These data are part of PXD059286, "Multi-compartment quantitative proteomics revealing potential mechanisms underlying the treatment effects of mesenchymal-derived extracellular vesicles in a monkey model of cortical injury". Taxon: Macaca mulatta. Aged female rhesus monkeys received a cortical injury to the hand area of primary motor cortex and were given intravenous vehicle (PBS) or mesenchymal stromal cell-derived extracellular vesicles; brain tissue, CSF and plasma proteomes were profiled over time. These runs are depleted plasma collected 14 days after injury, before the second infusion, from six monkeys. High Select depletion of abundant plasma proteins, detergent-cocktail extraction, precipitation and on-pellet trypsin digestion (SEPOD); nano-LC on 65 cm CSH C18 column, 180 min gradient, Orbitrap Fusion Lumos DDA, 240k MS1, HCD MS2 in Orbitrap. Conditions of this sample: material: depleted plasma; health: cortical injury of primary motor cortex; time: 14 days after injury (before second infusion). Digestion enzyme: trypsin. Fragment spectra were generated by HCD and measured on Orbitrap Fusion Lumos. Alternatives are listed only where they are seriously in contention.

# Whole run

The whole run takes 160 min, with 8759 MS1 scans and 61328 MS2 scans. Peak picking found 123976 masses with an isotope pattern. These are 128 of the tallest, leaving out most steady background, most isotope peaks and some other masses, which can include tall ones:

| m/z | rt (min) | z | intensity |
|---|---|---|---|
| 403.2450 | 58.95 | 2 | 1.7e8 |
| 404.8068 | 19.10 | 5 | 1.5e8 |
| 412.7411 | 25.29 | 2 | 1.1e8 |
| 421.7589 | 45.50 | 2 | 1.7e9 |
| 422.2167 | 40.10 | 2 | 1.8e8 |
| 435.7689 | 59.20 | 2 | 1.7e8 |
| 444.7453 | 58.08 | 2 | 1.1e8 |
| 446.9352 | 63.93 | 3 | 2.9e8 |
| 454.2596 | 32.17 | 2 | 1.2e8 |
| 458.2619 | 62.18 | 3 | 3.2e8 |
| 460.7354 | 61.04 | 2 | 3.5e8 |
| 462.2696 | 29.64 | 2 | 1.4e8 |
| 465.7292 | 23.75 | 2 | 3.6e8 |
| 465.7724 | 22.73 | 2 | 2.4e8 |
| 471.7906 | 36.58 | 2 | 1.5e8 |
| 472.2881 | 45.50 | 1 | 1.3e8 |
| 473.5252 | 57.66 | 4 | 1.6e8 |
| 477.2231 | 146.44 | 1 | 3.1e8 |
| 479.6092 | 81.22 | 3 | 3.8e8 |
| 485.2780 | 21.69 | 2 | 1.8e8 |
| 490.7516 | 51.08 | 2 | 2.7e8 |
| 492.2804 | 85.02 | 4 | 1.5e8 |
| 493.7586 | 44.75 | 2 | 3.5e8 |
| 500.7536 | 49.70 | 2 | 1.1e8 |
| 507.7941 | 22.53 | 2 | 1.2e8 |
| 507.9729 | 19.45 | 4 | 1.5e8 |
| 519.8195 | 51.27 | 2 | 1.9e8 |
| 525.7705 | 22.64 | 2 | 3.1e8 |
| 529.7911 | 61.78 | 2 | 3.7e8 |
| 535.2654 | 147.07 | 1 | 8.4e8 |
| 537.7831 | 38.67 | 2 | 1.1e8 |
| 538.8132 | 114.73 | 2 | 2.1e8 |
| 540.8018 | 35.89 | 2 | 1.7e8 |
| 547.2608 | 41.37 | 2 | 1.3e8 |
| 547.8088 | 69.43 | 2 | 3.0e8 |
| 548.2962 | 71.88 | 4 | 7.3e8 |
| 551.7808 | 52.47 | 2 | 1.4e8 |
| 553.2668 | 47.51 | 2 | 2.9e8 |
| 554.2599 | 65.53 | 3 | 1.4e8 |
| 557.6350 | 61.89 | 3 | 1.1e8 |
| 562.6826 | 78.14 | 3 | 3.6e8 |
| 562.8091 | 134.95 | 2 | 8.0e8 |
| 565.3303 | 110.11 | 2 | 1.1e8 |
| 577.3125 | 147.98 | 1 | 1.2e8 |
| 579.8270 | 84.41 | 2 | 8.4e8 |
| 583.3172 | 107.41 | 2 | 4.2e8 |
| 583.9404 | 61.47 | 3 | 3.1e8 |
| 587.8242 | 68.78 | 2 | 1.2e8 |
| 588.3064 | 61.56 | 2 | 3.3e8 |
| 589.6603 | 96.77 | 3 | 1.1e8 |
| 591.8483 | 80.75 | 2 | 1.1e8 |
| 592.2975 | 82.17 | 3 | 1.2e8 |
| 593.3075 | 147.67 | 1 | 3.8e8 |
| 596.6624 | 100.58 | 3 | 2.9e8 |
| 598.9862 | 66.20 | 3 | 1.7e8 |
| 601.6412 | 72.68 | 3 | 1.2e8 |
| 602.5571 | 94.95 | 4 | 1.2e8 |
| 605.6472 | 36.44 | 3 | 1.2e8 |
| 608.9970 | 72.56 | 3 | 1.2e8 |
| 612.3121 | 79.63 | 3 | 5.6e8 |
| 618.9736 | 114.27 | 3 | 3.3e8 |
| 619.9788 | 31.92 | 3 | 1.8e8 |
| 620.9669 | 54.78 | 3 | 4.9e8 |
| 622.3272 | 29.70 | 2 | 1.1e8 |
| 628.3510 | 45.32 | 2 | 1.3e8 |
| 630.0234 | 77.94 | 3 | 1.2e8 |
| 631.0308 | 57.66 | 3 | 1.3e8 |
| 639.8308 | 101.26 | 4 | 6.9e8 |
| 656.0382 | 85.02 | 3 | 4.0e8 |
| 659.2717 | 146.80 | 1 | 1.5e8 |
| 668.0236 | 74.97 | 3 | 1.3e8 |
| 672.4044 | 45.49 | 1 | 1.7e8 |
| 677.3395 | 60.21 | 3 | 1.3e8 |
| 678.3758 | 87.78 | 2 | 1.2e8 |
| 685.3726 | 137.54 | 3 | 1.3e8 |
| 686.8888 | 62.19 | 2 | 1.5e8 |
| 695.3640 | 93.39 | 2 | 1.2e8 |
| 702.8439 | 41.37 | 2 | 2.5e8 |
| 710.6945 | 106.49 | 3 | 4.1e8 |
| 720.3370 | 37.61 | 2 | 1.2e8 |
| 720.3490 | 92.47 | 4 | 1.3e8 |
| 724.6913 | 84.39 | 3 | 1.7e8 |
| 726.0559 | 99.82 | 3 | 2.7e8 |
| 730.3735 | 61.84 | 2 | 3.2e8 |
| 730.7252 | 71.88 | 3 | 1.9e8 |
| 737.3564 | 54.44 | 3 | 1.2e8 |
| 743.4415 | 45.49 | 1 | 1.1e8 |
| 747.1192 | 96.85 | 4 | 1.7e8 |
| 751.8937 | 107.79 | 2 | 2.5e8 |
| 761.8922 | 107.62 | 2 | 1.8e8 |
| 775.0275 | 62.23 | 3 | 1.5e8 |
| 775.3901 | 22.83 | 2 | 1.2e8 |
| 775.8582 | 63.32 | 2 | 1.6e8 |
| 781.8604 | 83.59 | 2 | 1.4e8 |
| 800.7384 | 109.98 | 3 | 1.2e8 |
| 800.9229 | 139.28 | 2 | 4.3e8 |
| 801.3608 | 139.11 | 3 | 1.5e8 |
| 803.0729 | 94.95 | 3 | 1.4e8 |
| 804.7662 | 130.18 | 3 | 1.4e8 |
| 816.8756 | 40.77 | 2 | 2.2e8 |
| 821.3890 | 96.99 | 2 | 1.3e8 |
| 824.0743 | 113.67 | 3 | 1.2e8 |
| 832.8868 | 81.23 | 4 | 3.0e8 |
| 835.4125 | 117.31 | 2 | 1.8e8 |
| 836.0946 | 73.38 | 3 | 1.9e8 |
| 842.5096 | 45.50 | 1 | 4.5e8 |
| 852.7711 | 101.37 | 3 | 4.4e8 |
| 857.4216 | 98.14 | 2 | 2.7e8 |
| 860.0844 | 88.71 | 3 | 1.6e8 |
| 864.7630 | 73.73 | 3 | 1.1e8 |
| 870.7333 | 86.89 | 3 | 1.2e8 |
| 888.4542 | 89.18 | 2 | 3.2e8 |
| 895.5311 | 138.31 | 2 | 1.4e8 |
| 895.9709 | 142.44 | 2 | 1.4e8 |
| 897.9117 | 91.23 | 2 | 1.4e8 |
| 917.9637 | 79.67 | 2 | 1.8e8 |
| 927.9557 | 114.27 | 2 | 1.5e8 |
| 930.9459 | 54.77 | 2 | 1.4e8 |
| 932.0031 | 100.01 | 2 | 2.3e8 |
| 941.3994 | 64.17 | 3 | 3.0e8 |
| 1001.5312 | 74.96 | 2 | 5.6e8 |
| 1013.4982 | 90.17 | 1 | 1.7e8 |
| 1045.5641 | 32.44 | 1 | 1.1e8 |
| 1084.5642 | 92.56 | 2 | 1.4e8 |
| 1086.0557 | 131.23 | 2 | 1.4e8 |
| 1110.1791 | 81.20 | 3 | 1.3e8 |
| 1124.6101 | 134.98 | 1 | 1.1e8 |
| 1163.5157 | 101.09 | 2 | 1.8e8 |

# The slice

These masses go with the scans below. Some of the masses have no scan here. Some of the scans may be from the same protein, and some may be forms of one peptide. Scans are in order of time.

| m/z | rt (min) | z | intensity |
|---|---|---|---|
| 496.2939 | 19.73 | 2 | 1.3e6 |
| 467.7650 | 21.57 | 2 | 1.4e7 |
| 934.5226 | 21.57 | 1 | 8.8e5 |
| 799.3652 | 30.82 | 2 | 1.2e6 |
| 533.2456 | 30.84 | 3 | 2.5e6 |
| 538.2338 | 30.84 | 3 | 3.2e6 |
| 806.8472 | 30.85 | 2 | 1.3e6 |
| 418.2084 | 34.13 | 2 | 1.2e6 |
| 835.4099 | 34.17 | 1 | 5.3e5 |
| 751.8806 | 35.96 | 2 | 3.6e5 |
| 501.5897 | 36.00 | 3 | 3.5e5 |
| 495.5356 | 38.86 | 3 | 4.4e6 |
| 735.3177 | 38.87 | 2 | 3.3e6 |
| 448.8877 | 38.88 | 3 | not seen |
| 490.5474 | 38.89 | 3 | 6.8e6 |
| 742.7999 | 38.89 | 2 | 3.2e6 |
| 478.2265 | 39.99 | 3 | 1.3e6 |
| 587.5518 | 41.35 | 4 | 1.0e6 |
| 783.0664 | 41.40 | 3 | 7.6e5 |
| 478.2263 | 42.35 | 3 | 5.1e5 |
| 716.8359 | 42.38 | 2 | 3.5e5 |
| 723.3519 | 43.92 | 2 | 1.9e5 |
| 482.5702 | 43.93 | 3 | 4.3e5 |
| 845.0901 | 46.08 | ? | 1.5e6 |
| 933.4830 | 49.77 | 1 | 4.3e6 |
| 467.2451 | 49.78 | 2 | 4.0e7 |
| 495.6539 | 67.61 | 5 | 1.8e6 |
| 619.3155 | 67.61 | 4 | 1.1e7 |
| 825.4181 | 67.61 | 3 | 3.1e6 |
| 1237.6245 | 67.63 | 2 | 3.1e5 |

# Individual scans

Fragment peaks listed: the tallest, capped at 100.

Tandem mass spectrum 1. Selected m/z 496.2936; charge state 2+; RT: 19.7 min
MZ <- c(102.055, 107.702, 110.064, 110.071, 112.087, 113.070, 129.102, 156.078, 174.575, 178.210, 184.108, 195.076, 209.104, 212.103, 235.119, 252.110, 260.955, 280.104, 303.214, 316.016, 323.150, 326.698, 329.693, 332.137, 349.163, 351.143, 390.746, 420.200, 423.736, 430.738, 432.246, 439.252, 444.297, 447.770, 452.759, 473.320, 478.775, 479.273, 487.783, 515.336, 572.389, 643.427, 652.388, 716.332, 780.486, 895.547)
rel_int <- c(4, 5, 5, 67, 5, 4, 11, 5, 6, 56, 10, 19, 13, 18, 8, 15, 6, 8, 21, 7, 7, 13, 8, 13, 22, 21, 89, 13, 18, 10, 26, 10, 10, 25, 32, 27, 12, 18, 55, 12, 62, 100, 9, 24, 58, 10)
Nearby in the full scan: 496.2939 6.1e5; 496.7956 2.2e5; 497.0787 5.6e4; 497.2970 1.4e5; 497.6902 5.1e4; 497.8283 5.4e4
Possible peptides:
- PNHAVVARK (99%)
Source protein: Serotransferrin (TF, A0A5K1UJL3)
What each peak is:
110.071  immonium H
112.087  immonium R-NH3
129.102  y1-H2O
184.108  a2
195.076  b2-NH3
209.104  int HA
212.103  b2
252.110  int NH
303.214  y2
332.137  b3-NH3
349.163  b3
390.746  y7^2
420.200  b4
439.252  y8-NH3^2
447.770  y8^2
473.320  y4
487.783  precursor-NH3^2
572.389  y5
643.427  y6
780.486  y7

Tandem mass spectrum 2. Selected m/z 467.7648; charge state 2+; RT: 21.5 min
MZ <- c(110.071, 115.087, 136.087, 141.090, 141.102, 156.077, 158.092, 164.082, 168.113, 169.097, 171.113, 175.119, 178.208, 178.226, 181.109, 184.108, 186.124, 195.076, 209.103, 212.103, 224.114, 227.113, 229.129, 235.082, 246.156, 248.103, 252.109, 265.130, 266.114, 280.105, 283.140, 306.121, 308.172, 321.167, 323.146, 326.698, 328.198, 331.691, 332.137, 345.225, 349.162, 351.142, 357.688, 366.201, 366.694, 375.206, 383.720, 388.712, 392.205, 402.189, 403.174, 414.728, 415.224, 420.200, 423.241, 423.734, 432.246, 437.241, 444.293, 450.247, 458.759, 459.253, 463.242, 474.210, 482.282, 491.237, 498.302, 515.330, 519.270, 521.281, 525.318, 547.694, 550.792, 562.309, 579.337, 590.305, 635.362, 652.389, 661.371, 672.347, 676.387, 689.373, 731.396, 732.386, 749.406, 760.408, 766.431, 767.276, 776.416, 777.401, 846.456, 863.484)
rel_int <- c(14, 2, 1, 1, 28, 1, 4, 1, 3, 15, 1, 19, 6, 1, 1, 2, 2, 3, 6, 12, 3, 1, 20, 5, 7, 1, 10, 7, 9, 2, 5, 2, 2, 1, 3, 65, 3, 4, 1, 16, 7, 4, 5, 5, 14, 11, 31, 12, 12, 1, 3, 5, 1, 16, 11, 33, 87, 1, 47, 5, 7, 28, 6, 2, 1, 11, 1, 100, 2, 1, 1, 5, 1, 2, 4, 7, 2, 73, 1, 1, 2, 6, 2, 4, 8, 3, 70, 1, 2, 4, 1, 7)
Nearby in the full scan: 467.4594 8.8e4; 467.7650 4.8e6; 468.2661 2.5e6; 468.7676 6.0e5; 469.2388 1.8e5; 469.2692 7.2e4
Possible peptides:
- APNHAVVAR (99%)
Source protein: Serotransferrin (TF, A0A5K1UJL3)
What each peak is:
110.071  immonium H
141.102  a2
158.092  y1-NH3
169.097  b2
171.113  int AV
175.119  y1
181.109  int HA-CO
184.108  int PN-CO
209.103  int HA
212.103  int PN
224.114  int NH-CO
229.129  y2-NH3
246.156  y2
252.109  int NH
265.130  b3-H2O
266.114  b3-NH3
283.140  b3
308.172  int HAV
323.146  int NHA
326.698  y6^2
328.198  y3-NH3
345.225  y3
349.162  int PNH
375.206  y7-NH3^2
383.720  y7^2
392.205  a4
402.189  b4-H2O
403.174  b4-NH3
420.200  b4
423.734  y8-NH3^2
432.246  y8^2
444.293  y4
458.759  precursor-H2O^2
459.253  precursor-NH3^2
463.242  a5
474.210  b5-NH3
491.237  b5
498.302  y5-NH3
515.330  y5
519.270  int PNHAV
562.309  a6
590.305  b6
635.362  y6-NH3
652.389  y6
672.347  b7-NH3
689.373  b7
749.406  y7-NH3
760.408  b8
766.431  y7
846.456  y8-NH3
863.484  y8

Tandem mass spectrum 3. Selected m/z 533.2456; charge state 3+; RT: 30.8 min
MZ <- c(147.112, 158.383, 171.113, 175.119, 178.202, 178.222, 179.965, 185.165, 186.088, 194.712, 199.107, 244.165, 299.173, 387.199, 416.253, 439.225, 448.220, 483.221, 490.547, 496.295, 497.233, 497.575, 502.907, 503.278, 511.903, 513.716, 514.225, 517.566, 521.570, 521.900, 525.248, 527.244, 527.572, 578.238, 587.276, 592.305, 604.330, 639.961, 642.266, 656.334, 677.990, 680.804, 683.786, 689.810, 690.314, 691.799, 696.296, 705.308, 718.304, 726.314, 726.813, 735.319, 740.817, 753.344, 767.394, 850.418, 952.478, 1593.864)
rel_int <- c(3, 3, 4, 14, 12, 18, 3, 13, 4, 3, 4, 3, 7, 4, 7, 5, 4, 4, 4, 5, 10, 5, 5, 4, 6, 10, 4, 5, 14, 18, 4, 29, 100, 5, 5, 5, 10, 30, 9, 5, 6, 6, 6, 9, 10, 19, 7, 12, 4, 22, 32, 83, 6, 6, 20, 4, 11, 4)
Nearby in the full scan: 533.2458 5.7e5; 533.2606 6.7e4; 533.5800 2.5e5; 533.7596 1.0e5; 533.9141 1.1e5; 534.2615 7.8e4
Possible peptides:
- KSVQEFANC(cam)HLAR with a calcium ion in place of two protons (+37.947 Da); the site is not settled (90%)
Source protein: Serotransferrin (TF, A0A5K1UJL3)
What each peak is:
175.119  y1
186.088  int AN
199.107  b2-NH3
490.547  y12^3
496.295  y4
527.244  precursor-H2O^3
527.572  precursor-NH3^3
578.238  y9^2
642.266  y10^2
656.334  y5
691.799  y11^2
726.314  y12-H2O^2
726.813  y12-NH3^2
735.319  y12^2
753.344  y6-NH3

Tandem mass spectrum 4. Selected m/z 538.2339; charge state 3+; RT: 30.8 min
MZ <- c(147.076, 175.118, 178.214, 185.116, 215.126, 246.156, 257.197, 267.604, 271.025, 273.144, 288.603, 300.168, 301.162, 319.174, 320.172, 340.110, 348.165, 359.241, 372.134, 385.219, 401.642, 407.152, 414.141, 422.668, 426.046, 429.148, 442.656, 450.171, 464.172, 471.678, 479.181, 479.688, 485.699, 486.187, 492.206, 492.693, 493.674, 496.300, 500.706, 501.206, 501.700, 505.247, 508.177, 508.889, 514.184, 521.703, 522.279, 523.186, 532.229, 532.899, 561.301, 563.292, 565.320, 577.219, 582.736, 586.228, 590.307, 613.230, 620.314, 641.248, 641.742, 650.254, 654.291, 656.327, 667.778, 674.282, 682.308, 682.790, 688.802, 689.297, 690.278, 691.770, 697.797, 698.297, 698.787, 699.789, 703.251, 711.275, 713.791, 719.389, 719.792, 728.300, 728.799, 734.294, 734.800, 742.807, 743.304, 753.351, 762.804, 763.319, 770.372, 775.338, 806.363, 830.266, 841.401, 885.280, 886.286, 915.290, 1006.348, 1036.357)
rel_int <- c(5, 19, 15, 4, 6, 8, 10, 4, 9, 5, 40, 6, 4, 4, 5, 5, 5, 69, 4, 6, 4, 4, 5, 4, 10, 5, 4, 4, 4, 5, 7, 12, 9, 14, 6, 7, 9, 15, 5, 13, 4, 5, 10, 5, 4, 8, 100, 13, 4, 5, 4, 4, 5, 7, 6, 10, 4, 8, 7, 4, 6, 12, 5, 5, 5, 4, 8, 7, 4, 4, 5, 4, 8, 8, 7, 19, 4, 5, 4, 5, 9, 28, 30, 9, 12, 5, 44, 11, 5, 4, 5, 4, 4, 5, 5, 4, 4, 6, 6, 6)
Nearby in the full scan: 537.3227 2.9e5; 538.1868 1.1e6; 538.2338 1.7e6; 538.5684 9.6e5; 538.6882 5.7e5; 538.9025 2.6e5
Compared with scan 3, the neutral mass is about 14.96 Da heavier. Recurring here: scan 3's y1, y4 and y5. Shifted by that mass, divided by the ion's charge: scan 3's y12^2 to 742.807.
Possible peptides:
- KSVQEFANC(cam)HLAR + an iron(III) ion in place of three protons (+52.911 Da) (site open) (90%)
Source protein: Serotransferrin (TF, A0A5K1UJL3)
What each peak is:
175.118  y1
246.156  y2
359.241  y3
479.181  b8^2
496.300  y4
532.229  precursor-H2O^3
656.327  y5
690.278  y11-H2O^2
711.275  b12-NH3^2
719.792  b12^2
734.294  y12-NH3^2
734.800  y12-NH3^2 M+1
742.807  y12^2
753.351  y6-NH3
770.372  y6
841.401  y7

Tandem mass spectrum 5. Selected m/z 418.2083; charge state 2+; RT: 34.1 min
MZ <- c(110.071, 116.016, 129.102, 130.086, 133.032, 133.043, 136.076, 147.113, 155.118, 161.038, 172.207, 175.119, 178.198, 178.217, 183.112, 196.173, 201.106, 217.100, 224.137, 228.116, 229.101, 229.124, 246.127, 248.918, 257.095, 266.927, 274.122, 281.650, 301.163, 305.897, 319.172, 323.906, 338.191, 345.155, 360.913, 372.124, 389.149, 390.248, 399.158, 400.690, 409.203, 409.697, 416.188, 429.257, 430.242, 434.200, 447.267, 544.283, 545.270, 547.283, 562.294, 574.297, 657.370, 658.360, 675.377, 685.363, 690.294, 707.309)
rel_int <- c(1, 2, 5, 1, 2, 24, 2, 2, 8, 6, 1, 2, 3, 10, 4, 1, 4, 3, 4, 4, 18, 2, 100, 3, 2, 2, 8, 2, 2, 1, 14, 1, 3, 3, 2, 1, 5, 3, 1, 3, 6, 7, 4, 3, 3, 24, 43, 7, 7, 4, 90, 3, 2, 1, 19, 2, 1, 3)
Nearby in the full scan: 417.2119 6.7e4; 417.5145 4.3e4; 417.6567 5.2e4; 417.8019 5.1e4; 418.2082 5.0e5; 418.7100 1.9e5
Possible peptides:
- C(cam)LDGSRK (98%)
Source protein: Serotransferrin (TF, A0A5K1UJL3)
What each peak is:
129.102  y1-H2O
130.086  y1-NH3
133.043  a1
147.113  y1
224.137  y4^2
246.127  a2
274.122  b2
281.650  y5^2
301.163  int GSR
338.191  y6^2
345.155  b6^2
389.149  b3
390.248  y3
409.203  precursor-H2O^2
409.697  precursor-NH3^2
416.188  int DGSR
429.257  y4-H2O
430.242  y4-NH3
447.267  y4
544.283  y5-H2O
545.270  y5-NH3
562.294  y5
657.370  y6-H2O
675.377  y6

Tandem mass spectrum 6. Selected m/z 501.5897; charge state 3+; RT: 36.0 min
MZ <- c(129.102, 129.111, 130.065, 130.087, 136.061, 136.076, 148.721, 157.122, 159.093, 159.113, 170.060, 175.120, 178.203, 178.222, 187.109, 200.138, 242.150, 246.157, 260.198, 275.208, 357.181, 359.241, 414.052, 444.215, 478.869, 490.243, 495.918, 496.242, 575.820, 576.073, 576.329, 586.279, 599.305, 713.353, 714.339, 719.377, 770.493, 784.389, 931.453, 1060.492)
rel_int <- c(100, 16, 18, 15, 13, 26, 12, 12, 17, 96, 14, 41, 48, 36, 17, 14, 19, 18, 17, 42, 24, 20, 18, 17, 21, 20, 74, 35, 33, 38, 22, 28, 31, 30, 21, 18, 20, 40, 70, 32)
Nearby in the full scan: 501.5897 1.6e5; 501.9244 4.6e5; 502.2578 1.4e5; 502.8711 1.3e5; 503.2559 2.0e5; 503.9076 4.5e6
Compared with scan 4, this peptide measures about 109.93 Da lighter. The peaks in common include that scan's y1, y2 and y3.
Possible peptides:
- KSVQEFANCHLAR (99%)
Source protein: Serotransferrin (TF, A0A5K1UJL3)
What each peak is:
175.120  y1
246.157  y2
357.181  y6^2
359.241  y3
444.215  b8-NH3^2
495.918  precursor-NH3^3
586.279  y10-NH3^2
599.305  y5
713.353  y6
719.377  b6
784.389  y7
931.453  y8
1060.492  y9

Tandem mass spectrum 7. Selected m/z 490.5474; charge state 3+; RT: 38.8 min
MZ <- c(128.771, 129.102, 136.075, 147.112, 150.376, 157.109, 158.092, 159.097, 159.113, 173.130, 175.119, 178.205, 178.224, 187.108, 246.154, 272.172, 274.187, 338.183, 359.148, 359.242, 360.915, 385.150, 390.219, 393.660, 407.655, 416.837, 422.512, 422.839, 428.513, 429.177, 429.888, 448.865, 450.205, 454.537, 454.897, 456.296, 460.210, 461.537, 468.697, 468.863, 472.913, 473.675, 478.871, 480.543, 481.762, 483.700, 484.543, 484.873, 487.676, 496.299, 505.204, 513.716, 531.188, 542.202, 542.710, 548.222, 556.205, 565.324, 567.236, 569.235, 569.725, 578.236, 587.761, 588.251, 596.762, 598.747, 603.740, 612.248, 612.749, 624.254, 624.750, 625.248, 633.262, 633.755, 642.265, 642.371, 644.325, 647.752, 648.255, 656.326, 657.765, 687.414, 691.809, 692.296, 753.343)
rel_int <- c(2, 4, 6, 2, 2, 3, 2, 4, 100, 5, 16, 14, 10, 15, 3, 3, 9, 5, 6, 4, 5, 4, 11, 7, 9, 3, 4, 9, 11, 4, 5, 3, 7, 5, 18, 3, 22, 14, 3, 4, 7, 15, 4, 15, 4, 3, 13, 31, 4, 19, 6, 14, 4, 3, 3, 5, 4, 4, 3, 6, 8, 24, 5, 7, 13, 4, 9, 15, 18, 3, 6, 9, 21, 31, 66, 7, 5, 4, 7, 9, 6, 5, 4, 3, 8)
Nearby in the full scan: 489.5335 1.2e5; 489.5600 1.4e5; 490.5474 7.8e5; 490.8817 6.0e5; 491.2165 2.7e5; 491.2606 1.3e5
Relative to scan 3, this peptide measures about 128.09 Da lighter. Recurring here: scan 3's y1, y4, y5, y9^2, y10^2 and y11^2.
Possible peptides:
- SVQEFANC(cam)HLAR with a calcium ion in place of two protons (+37.947 Da); the site is not settled (90%)
Source protein: Serotransferrin (TF, A0A5K1UJL3)
What each peak is:
157.109  y1-H2O
158.092  y1-NH3
159.113  a2
175.119  y1
187.108  b2
246.154  y2
359.242  y3
428.513  y10^3
461.537  y11^3
484.543  precursor-H2O^3
484.873  precursor-NH3^3
496.299  y4
556.205  b9^2
569.235  y9-H2O^2
569.725  y9-NH3^2
578.236  y9^2
603.740  b10-H2O^2
612.749  b10^2
633.262  y10-H2O^2
633.755  y10-NH3^2
642.265  y10^2
648.255  b11^2
656.326  y5
691.809  y11^2
753.343  y6-NH3

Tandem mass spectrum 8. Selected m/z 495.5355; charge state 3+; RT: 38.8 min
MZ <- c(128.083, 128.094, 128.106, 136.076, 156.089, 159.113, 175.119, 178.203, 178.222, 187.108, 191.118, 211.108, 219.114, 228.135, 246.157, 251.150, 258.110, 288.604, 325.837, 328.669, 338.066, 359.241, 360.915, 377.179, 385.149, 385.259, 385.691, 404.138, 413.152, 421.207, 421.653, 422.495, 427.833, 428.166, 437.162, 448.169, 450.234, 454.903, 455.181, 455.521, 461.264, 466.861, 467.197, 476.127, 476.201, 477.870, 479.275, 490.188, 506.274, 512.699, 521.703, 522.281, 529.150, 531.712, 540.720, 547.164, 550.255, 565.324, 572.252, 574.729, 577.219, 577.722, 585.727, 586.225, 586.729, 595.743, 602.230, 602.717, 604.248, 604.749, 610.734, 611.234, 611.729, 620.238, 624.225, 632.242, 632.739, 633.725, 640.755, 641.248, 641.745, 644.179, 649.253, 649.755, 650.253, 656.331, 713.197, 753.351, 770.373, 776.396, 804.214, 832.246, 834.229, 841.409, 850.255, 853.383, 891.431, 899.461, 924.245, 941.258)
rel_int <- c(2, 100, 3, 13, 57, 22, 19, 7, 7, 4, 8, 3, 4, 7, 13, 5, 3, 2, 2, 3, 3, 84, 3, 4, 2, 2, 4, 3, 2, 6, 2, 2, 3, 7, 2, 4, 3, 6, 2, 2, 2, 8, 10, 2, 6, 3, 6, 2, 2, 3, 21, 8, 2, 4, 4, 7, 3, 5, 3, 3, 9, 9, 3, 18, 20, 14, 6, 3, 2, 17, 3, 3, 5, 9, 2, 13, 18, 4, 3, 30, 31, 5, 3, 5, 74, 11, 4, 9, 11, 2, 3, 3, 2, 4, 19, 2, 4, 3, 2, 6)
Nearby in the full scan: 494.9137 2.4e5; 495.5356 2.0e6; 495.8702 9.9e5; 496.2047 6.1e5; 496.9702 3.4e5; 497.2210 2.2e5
Against scan 4, this peptide measures about 128.10 Da lighter. Shared peaks include that scan's y1, y2, y3, y5, y6 and y7.
Possible peptides:
- SVQEFANC(cam)HLAR with an iron(III) ion in place of three protons (+52.911 Da); the site is not settled (90%)
Source protein: Serotransferrin (TF, A0A5K1UJL3)
What each peak is:
159.113  a2
175.119  y1
187.108  b2
246.157  y2
328.669  y5^2
359.241  y3
377.179  y6-NH3^2
385.691  y6^2
421.207  y7^2
479.275  y4-NH3
585.727  y9^2
649.755  y10^2
656.331  y5
753.351  y6-NH3
770.373  y6
841.409  y7

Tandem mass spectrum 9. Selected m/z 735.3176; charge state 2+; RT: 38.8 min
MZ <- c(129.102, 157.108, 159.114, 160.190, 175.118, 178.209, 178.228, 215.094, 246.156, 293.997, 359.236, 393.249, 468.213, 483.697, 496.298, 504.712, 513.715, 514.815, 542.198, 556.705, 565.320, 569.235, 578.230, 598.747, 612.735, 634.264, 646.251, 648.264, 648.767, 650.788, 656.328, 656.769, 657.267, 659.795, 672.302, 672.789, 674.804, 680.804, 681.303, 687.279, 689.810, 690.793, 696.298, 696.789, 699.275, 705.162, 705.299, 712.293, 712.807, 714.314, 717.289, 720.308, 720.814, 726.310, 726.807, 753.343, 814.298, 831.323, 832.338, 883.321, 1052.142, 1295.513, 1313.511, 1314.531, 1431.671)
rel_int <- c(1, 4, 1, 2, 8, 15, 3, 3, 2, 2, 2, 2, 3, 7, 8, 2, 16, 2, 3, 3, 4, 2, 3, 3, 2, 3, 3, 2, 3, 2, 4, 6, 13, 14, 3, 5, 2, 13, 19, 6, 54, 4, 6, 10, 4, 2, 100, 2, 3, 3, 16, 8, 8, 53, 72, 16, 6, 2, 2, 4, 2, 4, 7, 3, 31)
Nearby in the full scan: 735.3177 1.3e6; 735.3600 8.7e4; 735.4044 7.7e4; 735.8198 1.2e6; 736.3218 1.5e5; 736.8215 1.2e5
Possible peptides:
- SVQEFANC(cam)HLAR with a calcium ion in place of two protons (+37.947 Da); the site is not settled (30%)
Source protein: Serotransferrin (TF, A0A5K1UJL3), if the peptide is right
What each peak is:
157.108  y1-H2O
159.114  a2
175.118  y1
246.156  y2
359.236  y3
496.298  y4
569.235  y9-H2O^2
578.230  y9^2
612.735  b10^2
648.264  b11^2
648.767  b11^2 M+1
656.328  y5
726.310  precursor-H2O^2
726.807  precursor-NH3^2
753.343  y6-NH3
814.298  b7
1295.513  b11

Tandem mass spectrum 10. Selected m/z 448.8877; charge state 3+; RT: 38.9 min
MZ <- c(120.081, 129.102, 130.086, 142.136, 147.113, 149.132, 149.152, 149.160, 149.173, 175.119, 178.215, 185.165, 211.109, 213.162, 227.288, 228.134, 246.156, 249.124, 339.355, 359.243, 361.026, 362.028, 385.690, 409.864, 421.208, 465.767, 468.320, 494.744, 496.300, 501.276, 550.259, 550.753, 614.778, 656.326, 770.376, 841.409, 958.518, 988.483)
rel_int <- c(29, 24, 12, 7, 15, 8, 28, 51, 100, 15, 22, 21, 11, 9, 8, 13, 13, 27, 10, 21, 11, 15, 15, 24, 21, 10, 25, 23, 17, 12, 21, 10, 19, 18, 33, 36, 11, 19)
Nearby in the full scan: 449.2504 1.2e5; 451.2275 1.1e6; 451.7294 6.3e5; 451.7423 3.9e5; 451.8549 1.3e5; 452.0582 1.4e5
Relative to scan 6, this peptide measures about 158.11 Da lighter. Shared peaks include that scan's y1, y2 and y3.
Possible peptides:
- VQEFANC(cam)HLAR (99%)
Source protein: Serotransferrin (TF, A0A5K1UJL3)
What each peak is:
120.081  immonium F
175.119  y1
211.109  b2-NH3
228.134  b2
246.156  y2
359.243  y3
385.690  y6^2
421.208  y7^2
494.744  y8^2
496.300  y4
550.259  b9^2
550.753  y9-NH3^2
614.778  y10-NH3^2
656.326  y5
770.376  y6
841.409  y7
988.483  y8

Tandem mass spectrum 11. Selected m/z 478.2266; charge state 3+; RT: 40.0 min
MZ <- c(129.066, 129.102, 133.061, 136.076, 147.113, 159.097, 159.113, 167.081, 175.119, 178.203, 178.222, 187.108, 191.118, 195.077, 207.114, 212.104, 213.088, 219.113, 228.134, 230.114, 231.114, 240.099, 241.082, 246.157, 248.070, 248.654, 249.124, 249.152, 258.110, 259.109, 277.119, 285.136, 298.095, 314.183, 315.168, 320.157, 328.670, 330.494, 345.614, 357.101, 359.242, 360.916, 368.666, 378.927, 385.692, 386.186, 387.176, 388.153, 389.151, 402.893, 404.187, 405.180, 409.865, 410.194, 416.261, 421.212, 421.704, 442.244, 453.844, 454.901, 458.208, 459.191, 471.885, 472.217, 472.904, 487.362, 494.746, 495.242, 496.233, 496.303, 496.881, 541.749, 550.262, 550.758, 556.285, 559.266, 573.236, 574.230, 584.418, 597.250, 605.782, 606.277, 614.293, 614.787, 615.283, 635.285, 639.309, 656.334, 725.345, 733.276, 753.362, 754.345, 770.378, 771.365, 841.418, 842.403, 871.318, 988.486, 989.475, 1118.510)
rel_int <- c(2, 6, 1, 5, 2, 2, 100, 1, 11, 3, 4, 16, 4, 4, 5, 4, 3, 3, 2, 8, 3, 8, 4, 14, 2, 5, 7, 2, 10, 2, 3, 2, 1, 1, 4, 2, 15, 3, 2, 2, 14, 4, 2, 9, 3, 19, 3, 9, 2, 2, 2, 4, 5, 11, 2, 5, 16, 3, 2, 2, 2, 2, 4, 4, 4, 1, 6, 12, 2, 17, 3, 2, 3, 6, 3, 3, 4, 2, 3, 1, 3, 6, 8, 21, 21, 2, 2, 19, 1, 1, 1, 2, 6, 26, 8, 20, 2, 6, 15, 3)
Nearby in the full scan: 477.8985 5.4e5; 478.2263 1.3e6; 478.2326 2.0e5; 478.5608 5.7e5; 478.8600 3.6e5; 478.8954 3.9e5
Against scan 7, the neutral mass is about 36.96 Da lighter. Shared peaks include that scan's b2, y1, y2, y3, y4 and y5.
Possible peptides:
- SVQEFAN(deam)C(cam)HLAR (75%)
- SVQ(deam)EFANC(cam)HLAR (10%)
Positional isomers that this scan does not fully resolve.
Source protein: Serotransferrin (TF, A0A5K1UJL3), if the peptide is right
What each peak is (best match):
159.113  a2
175.119  y1
187.108  b2
191.118  int FA-CO
219.113  int FA
228.134  int VQ
230.114  int QE-CO
240.099  int QE-H2O
246.157  y2
248.654  y4^2
249.124  int EF-CO
258.110  int QE
259.109  int EF-H2O
277.119  int EF
315.168  b3
320.157  y5-NH3^2
328.670  y5^2
359.242  y3
386.186  y6^2
405.180  int QEF
421.704  y7^2
495.242  y8^2
496.303  y4
550.758  y9-H2O^2
614.787  y10-H2O^2
615.283  y10-NH3^2
639.309  y5-NH3
656.334  y5
754.345  y6-NH3
771.365  y6
842.403  y7
989.475  y8
1118.510  y9

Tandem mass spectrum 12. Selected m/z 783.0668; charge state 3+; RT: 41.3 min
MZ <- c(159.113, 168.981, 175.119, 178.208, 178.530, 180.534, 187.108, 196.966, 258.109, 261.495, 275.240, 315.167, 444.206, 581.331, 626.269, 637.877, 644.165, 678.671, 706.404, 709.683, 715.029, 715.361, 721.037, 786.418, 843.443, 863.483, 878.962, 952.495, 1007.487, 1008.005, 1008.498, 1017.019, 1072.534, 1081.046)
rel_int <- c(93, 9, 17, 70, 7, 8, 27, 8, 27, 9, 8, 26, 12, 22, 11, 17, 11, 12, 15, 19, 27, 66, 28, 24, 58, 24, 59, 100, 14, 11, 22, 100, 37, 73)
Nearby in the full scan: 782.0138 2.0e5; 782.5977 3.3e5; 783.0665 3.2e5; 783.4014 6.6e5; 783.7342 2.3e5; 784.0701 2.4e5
Compared with scan 8, this peptide measures about 862.59 Da heavier. Shared peaks include that scan's b2 and y1. Shifted by that mass, divided by the ion's charge: scan 8's y9^2 to 1017.019 (y18^2 here), y10^2 to 1081.046 (y19^2 here).
Possible peptides:
- SVQEFANC(cam)HLARAPNHAVVAR (99%)
Source protein: Serotransferrin (TF, A0A5K1UJL3)
What each peak is:
159.113  a2
175.119  y1
187.108  b2
258.109  int QE
315.167  b3
444.206  b4
581.331  y11^2
637.877  y12^2
706.404  y13^2
721.037  y19^3
786.418  y14^2
843.443  y15^2
863.483  y8
878.962  y16^2
952.495  y17^2
1008.005  y18-H2O^2
1008.498  y18-NH3^2
1017.019  y18^2
1072.534  y19-NH3^2
1081.046  y19^2

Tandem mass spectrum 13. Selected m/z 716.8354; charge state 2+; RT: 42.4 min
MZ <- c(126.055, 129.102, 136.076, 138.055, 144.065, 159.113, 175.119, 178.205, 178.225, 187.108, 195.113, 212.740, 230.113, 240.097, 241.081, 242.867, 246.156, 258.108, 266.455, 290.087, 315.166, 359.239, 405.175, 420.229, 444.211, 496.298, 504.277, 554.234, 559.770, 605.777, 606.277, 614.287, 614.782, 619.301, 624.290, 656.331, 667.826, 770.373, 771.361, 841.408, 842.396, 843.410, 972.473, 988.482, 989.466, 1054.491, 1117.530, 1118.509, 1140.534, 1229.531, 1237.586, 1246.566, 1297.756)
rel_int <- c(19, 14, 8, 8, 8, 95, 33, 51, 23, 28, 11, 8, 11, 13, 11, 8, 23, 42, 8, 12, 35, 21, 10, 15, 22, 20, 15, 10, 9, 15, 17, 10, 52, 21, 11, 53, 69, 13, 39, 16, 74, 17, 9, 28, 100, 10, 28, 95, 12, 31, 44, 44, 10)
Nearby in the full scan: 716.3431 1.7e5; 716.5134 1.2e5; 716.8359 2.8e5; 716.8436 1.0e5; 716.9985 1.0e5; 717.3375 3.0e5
Compared with scan 7, this peptide measures about 36.96 Da lighter. The peaks in common include scan 7's b2, y1, y2, y3, y4 and y5.
Possible peptides:
- SVQEFAN(deam)C(cam)HLAR (98%)
Source protein: Serotransferrin (TF, A0A5K1UJL3)
What each peak is:
159.113  a2
175.119  y1
187.108  b2
230.113  int QE-CO
240.097  int QE-H2O
246.156  y2
258.108  int QE
315.166  b3
359.239  y3
405.175  int QEF
444.211  b4
496.298  y4
614.782  y10-H2O^2
656.331  y5
771.361  y6
842.396  y7
989.466  y8
1118.509  y9
1229.531  y10-NH3
1246.566  y10

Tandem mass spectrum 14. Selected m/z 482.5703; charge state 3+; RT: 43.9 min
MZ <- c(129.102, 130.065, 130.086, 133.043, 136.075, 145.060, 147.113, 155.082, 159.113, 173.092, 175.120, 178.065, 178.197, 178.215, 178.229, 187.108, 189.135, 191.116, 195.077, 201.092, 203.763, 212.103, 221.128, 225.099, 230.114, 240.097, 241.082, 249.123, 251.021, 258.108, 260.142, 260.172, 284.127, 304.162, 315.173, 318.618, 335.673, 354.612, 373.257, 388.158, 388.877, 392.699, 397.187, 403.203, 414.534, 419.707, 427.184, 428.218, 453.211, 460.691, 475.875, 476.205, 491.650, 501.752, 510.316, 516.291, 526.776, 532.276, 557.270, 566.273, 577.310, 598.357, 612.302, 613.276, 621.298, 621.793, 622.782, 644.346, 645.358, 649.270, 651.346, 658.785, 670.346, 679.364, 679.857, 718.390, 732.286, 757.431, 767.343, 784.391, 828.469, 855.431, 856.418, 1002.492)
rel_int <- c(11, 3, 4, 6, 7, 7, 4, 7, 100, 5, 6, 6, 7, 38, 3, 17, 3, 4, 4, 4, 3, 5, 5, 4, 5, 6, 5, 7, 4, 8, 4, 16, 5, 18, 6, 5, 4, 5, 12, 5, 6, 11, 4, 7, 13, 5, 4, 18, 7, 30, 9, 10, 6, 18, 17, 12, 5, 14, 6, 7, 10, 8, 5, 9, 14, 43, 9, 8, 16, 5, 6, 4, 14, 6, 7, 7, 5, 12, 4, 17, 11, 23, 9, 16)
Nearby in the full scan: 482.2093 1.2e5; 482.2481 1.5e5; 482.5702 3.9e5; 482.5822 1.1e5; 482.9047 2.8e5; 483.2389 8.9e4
Compared with scan 13, this peptide measures about 13.03 Da heavier. The peaks in common include scan 13's b2. Moved by the same mass: scan 13's y6 to 784.391, y7 to 855.431, y8 to 1002.492.
Possible peptides:
- SVQEFANC(cam)HLAR(me) (85%)
Source protein: Serotransferrin (TF, A0A5K1UJL3)
What each peak is:
133.043  immonium C(cam)
159.113  a2
187.108  b2
189.135  y1
230.114  int QE-CO
240.097  int QE-H2O
258.108  int QE
260.172  y2
335.673  y5^2
373.257  y3
392.699  y6^2
419.707  y7-NH3^2
427.184  b4-NH3
428.218  y7^2
501.752  y8^2
510.316  y4
557.270  y9-H2O^2
566.273  y9^2
621.298  y10-H2O^2
621.793  y10-NH3^2
670.346  y5
784.391  y6
855.431  y7
1002.492  y8

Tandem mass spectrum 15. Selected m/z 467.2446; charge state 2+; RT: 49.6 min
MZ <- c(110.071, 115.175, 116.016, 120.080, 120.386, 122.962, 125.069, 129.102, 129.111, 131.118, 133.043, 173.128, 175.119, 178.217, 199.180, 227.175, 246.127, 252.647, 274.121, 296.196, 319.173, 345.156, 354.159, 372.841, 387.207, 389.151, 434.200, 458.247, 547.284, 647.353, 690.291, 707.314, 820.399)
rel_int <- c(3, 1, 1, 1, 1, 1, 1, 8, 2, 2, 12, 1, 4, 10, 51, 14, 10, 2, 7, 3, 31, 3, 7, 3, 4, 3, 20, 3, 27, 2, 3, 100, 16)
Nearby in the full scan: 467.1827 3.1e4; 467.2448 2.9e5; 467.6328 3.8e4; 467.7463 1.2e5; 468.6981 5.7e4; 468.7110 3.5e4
Possible peptides:
- LLC(cam)LDGSR (99%)
Source protein: Serotransferrin (TF, A0A5K1UJL3)
What each peak is:
133.043  immonium C(cam)
175.119  y1
199.180  a2
227.175  b2
246.127  int LC(cam)-CO
274.121  int LC(cam)
319.173  y3
345.156  y6-H2O^2
354.159  y6^2
387.207  b3
389.151  int C(cam)LD
434.200  y4
547.284  y5
690.291  y6-NH3
707.314  y6
820.399  y7

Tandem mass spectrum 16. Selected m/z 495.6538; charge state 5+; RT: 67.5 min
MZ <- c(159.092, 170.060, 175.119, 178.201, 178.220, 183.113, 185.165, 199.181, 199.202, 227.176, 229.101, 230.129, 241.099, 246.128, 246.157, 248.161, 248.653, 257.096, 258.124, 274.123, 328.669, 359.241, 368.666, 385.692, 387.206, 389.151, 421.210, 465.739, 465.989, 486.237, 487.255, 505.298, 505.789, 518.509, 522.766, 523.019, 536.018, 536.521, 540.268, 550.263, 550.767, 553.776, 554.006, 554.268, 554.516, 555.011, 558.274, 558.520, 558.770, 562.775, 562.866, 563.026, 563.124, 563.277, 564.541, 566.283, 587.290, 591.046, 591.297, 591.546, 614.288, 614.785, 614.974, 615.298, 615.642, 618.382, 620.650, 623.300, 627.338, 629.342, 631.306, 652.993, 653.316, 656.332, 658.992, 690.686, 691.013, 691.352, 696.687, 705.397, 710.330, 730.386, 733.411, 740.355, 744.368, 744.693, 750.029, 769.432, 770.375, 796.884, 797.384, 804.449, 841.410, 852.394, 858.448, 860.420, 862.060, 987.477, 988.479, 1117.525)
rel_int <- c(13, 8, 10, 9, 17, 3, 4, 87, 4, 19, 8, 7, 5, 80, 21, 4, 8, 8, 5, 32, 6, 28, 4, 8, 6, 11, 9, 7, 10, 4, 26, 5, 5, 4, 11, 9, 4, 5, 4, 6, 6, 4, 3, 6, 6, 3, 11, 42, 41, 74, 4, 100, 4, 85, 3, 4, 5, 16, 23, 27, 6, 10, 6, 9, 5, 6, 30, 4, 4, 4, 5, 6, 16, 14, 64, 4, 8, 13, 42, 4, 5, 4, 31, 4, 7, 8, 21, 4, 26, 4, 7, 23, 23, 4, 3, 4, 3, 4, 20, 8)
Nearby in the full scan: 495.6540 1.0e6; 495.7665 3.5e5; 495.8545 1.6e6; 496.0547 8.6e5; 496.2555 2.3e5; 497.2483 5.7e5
Compared with scan 6, the neutral mass is about 971.49 Da heavier. Recurring here: scan 6's y1, y2 and y3.
Possible peptides:
- LLC(cam)LDGSRKSVQEFANC(cam)HLAR (99%)
Source protein: Serotransferrin (TF, A0A5K1UJL3)
What each peak is:
175.119  y1
199.181  a2
227.176  b2
246.157  y2
248.653  y4^2
328.669  y5^2
359.241  y3
385.692  y6^2
387.206  b3
389.151  int C(cam)LD
421.210  y7^2
550.263  y9-H2O^2
550.767  y9-H2O^2 M+1
614.288  y10-H2O^2
614.785  y10-NH3^2
620.650  y16^3
623.300  y10^2
656.332  y5
658.992  y17^3
696.687  y18^3
750.029  y19^3
770.375  y6
841.410  y7
858.448  y14^2
988.479  y8
1117.525  y9
Likely interfering peptide: WADLSGITK/2 at m/z 495.77, with y2 248.161, b2 258.124, b4 486.237, y5 505.298, y6 618.382, y7 733.411, y8 804.449

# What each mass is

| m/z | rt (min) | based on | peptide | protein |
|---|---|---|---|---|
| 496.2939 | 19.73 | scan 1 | PNHAVVARK | Serotransferrin (A0A5K1UJL3) |
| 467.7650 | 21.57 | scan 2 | APNHAVVAR | Serotransferrin (A0A5K1UJL3) |
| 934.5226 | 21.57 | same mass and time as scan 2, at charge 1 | APNHAVVAR | Serotransferrin (A0A5K1UJL3) |
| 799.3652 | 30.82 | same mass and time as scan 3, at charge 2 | KSVQEFANC(cam)HLAR with a calcium ion in place of two protons (+37.947 Da) (unlocalised) | Serotransferrin (A0A5K1UJL3) |
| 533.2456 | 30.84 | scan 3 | KSVQEFANC(cam)HLAR plus a calcium ion in place of two protons (+37.947 Da), site not determined | Serotransferrin (A0A5K1UJL3) |
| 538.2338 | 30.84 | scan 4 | KSVQEFANC(cam)HLAR with an iron(III) ion in place of three protons (+52.911 Da) (unlocalised) | Serotransferrin (A0A5K1UJL3) |
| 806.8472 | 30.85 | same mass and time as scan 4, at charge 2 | KSVQEFANC(cam)HLAR, carrying an iron(III) ion in place of three protons (+52.911 Da) at an undetermined site | Serotransferrin (A0A5K1UJL3) |
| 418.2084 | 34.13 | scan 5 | C(cam)LDGSRK | Serotransferrin (A0A5K1UJL3) |
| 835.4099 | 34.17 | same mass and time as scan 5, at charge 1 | C(cam)LDGSRK | Serotransferrin (A0A5K1UJL3) |
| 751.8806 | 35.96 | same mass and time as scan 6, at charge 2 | KSVQEFANCHLAR | Serotransferrin (A0A5K1UJL3) |
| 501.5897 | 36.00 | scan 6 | KSVQEFANCHLAR | Serotransferrin (A0A5K1UJL3) |
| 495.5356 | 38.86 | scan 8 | SVQEFANC(cam)HLAR + an iron(III) ion in place of three protons (+52.911 Da) (site open) | Serotransferrin (A0A5K1UJL3) |
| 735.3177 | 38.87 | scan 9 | SVQEFANC(cam)HLAR and a calcium ion in place of two protons (+37.947 Da), position not fixed by the fragments (only a guess) | Serotransferrin (A0A5K1UJL3), if the peptide is right |
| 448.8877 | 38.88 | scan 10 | VQEFANC(cam)HLAR | Serotransferrin (A0A5K1UJL3) |
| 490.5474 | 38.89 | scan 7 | SVQEFANC(cam)HLAR plus a calcium ion in place of two protons (+37.947 Da), site not determined | Serotransferrin (A0A5K1UJL3) |
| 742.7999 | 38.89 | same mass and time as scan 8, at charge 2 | SVQEFANC(cam)HLAR plus an iron(III) ion in place of three protons (+52.911 Da), site not determined | Serotransferrin (A0A5K1UJL3) |
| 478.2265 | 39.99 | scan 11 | SVQEFAN(deam)C(cam)HLAR (uncertain) | Serotransferrin (A0A5K1UJL3), if the peptide is right |
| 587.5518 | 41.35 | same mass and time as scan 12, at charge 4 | SVQEFANC(cam)HLARAPNHAVVAR | Serotransferrin (A0A5K1UJL3) |
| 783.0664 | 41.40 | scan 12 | SVQEFANC(cam)HLARAPNHAVVAR | Serotransferrin (A0A5K1UJL3) |
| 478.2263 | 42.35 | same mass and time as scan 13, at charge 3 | SVQEFAN(deam)C(cam)HLAR | Serotransferrin (A0A5K1UJL3) |
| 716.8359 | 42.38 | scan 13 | SVQEFAN(deam)C(cam)HLAR | Serotransferrin (A0A5K1UJL3) |
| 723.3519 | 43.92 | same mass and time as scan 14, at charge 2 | SVQEFANC(cam)HLAR(me) | Serotransferrin (A0A5K1UJL3) |
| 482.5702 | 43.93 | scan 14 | SVQEFANC(cam)HLAR(me) | Serotransferrin (A0A5K1UJL3) |
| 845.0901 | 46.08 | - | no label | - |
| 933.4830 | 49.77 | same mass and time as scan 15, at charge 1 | LLC(cam)LDGSR | Serotransferrin (A0A5K1UJL3) |
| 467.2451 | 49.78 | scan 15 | LLC(cam)LDGSR | Serotransferrin (A0A5K1UJL3) |
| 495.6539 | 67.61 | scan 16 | LLC(cam)LDGSRKSVQEFANC(cam)HLAR | Serotransferrin (A0A5K1UJL3) |
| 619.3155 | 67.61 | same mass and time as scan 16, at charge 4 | LLC(cam)LDGSRKSVQEFANC(cam)HLAR | Serotransferrin (A0A5K1UJL3) |
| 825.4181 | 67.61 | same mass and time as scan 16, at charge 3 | LLC(cam)LDGSRKSVQEFANC(cam)HLAR | Serotransferrin (A0A5K1UJL3) |
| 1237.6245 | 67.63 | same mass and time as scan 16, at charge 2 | LLC(cam)LDGSRKSVQEFANC(cam)HLAR | Serotransferrin (A0A5K1UJL3) |

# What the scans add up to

- Scans 1, 2, 3, 4, 5, 6, 7, 8, 10, 12, 13, 14, 15 and 16: 9 peptides of Serotransferrin (TF, A0A5K1UJL3). These scans cover residues 580-610 of its 698 residues. Scans 9 and 11 may belong here too.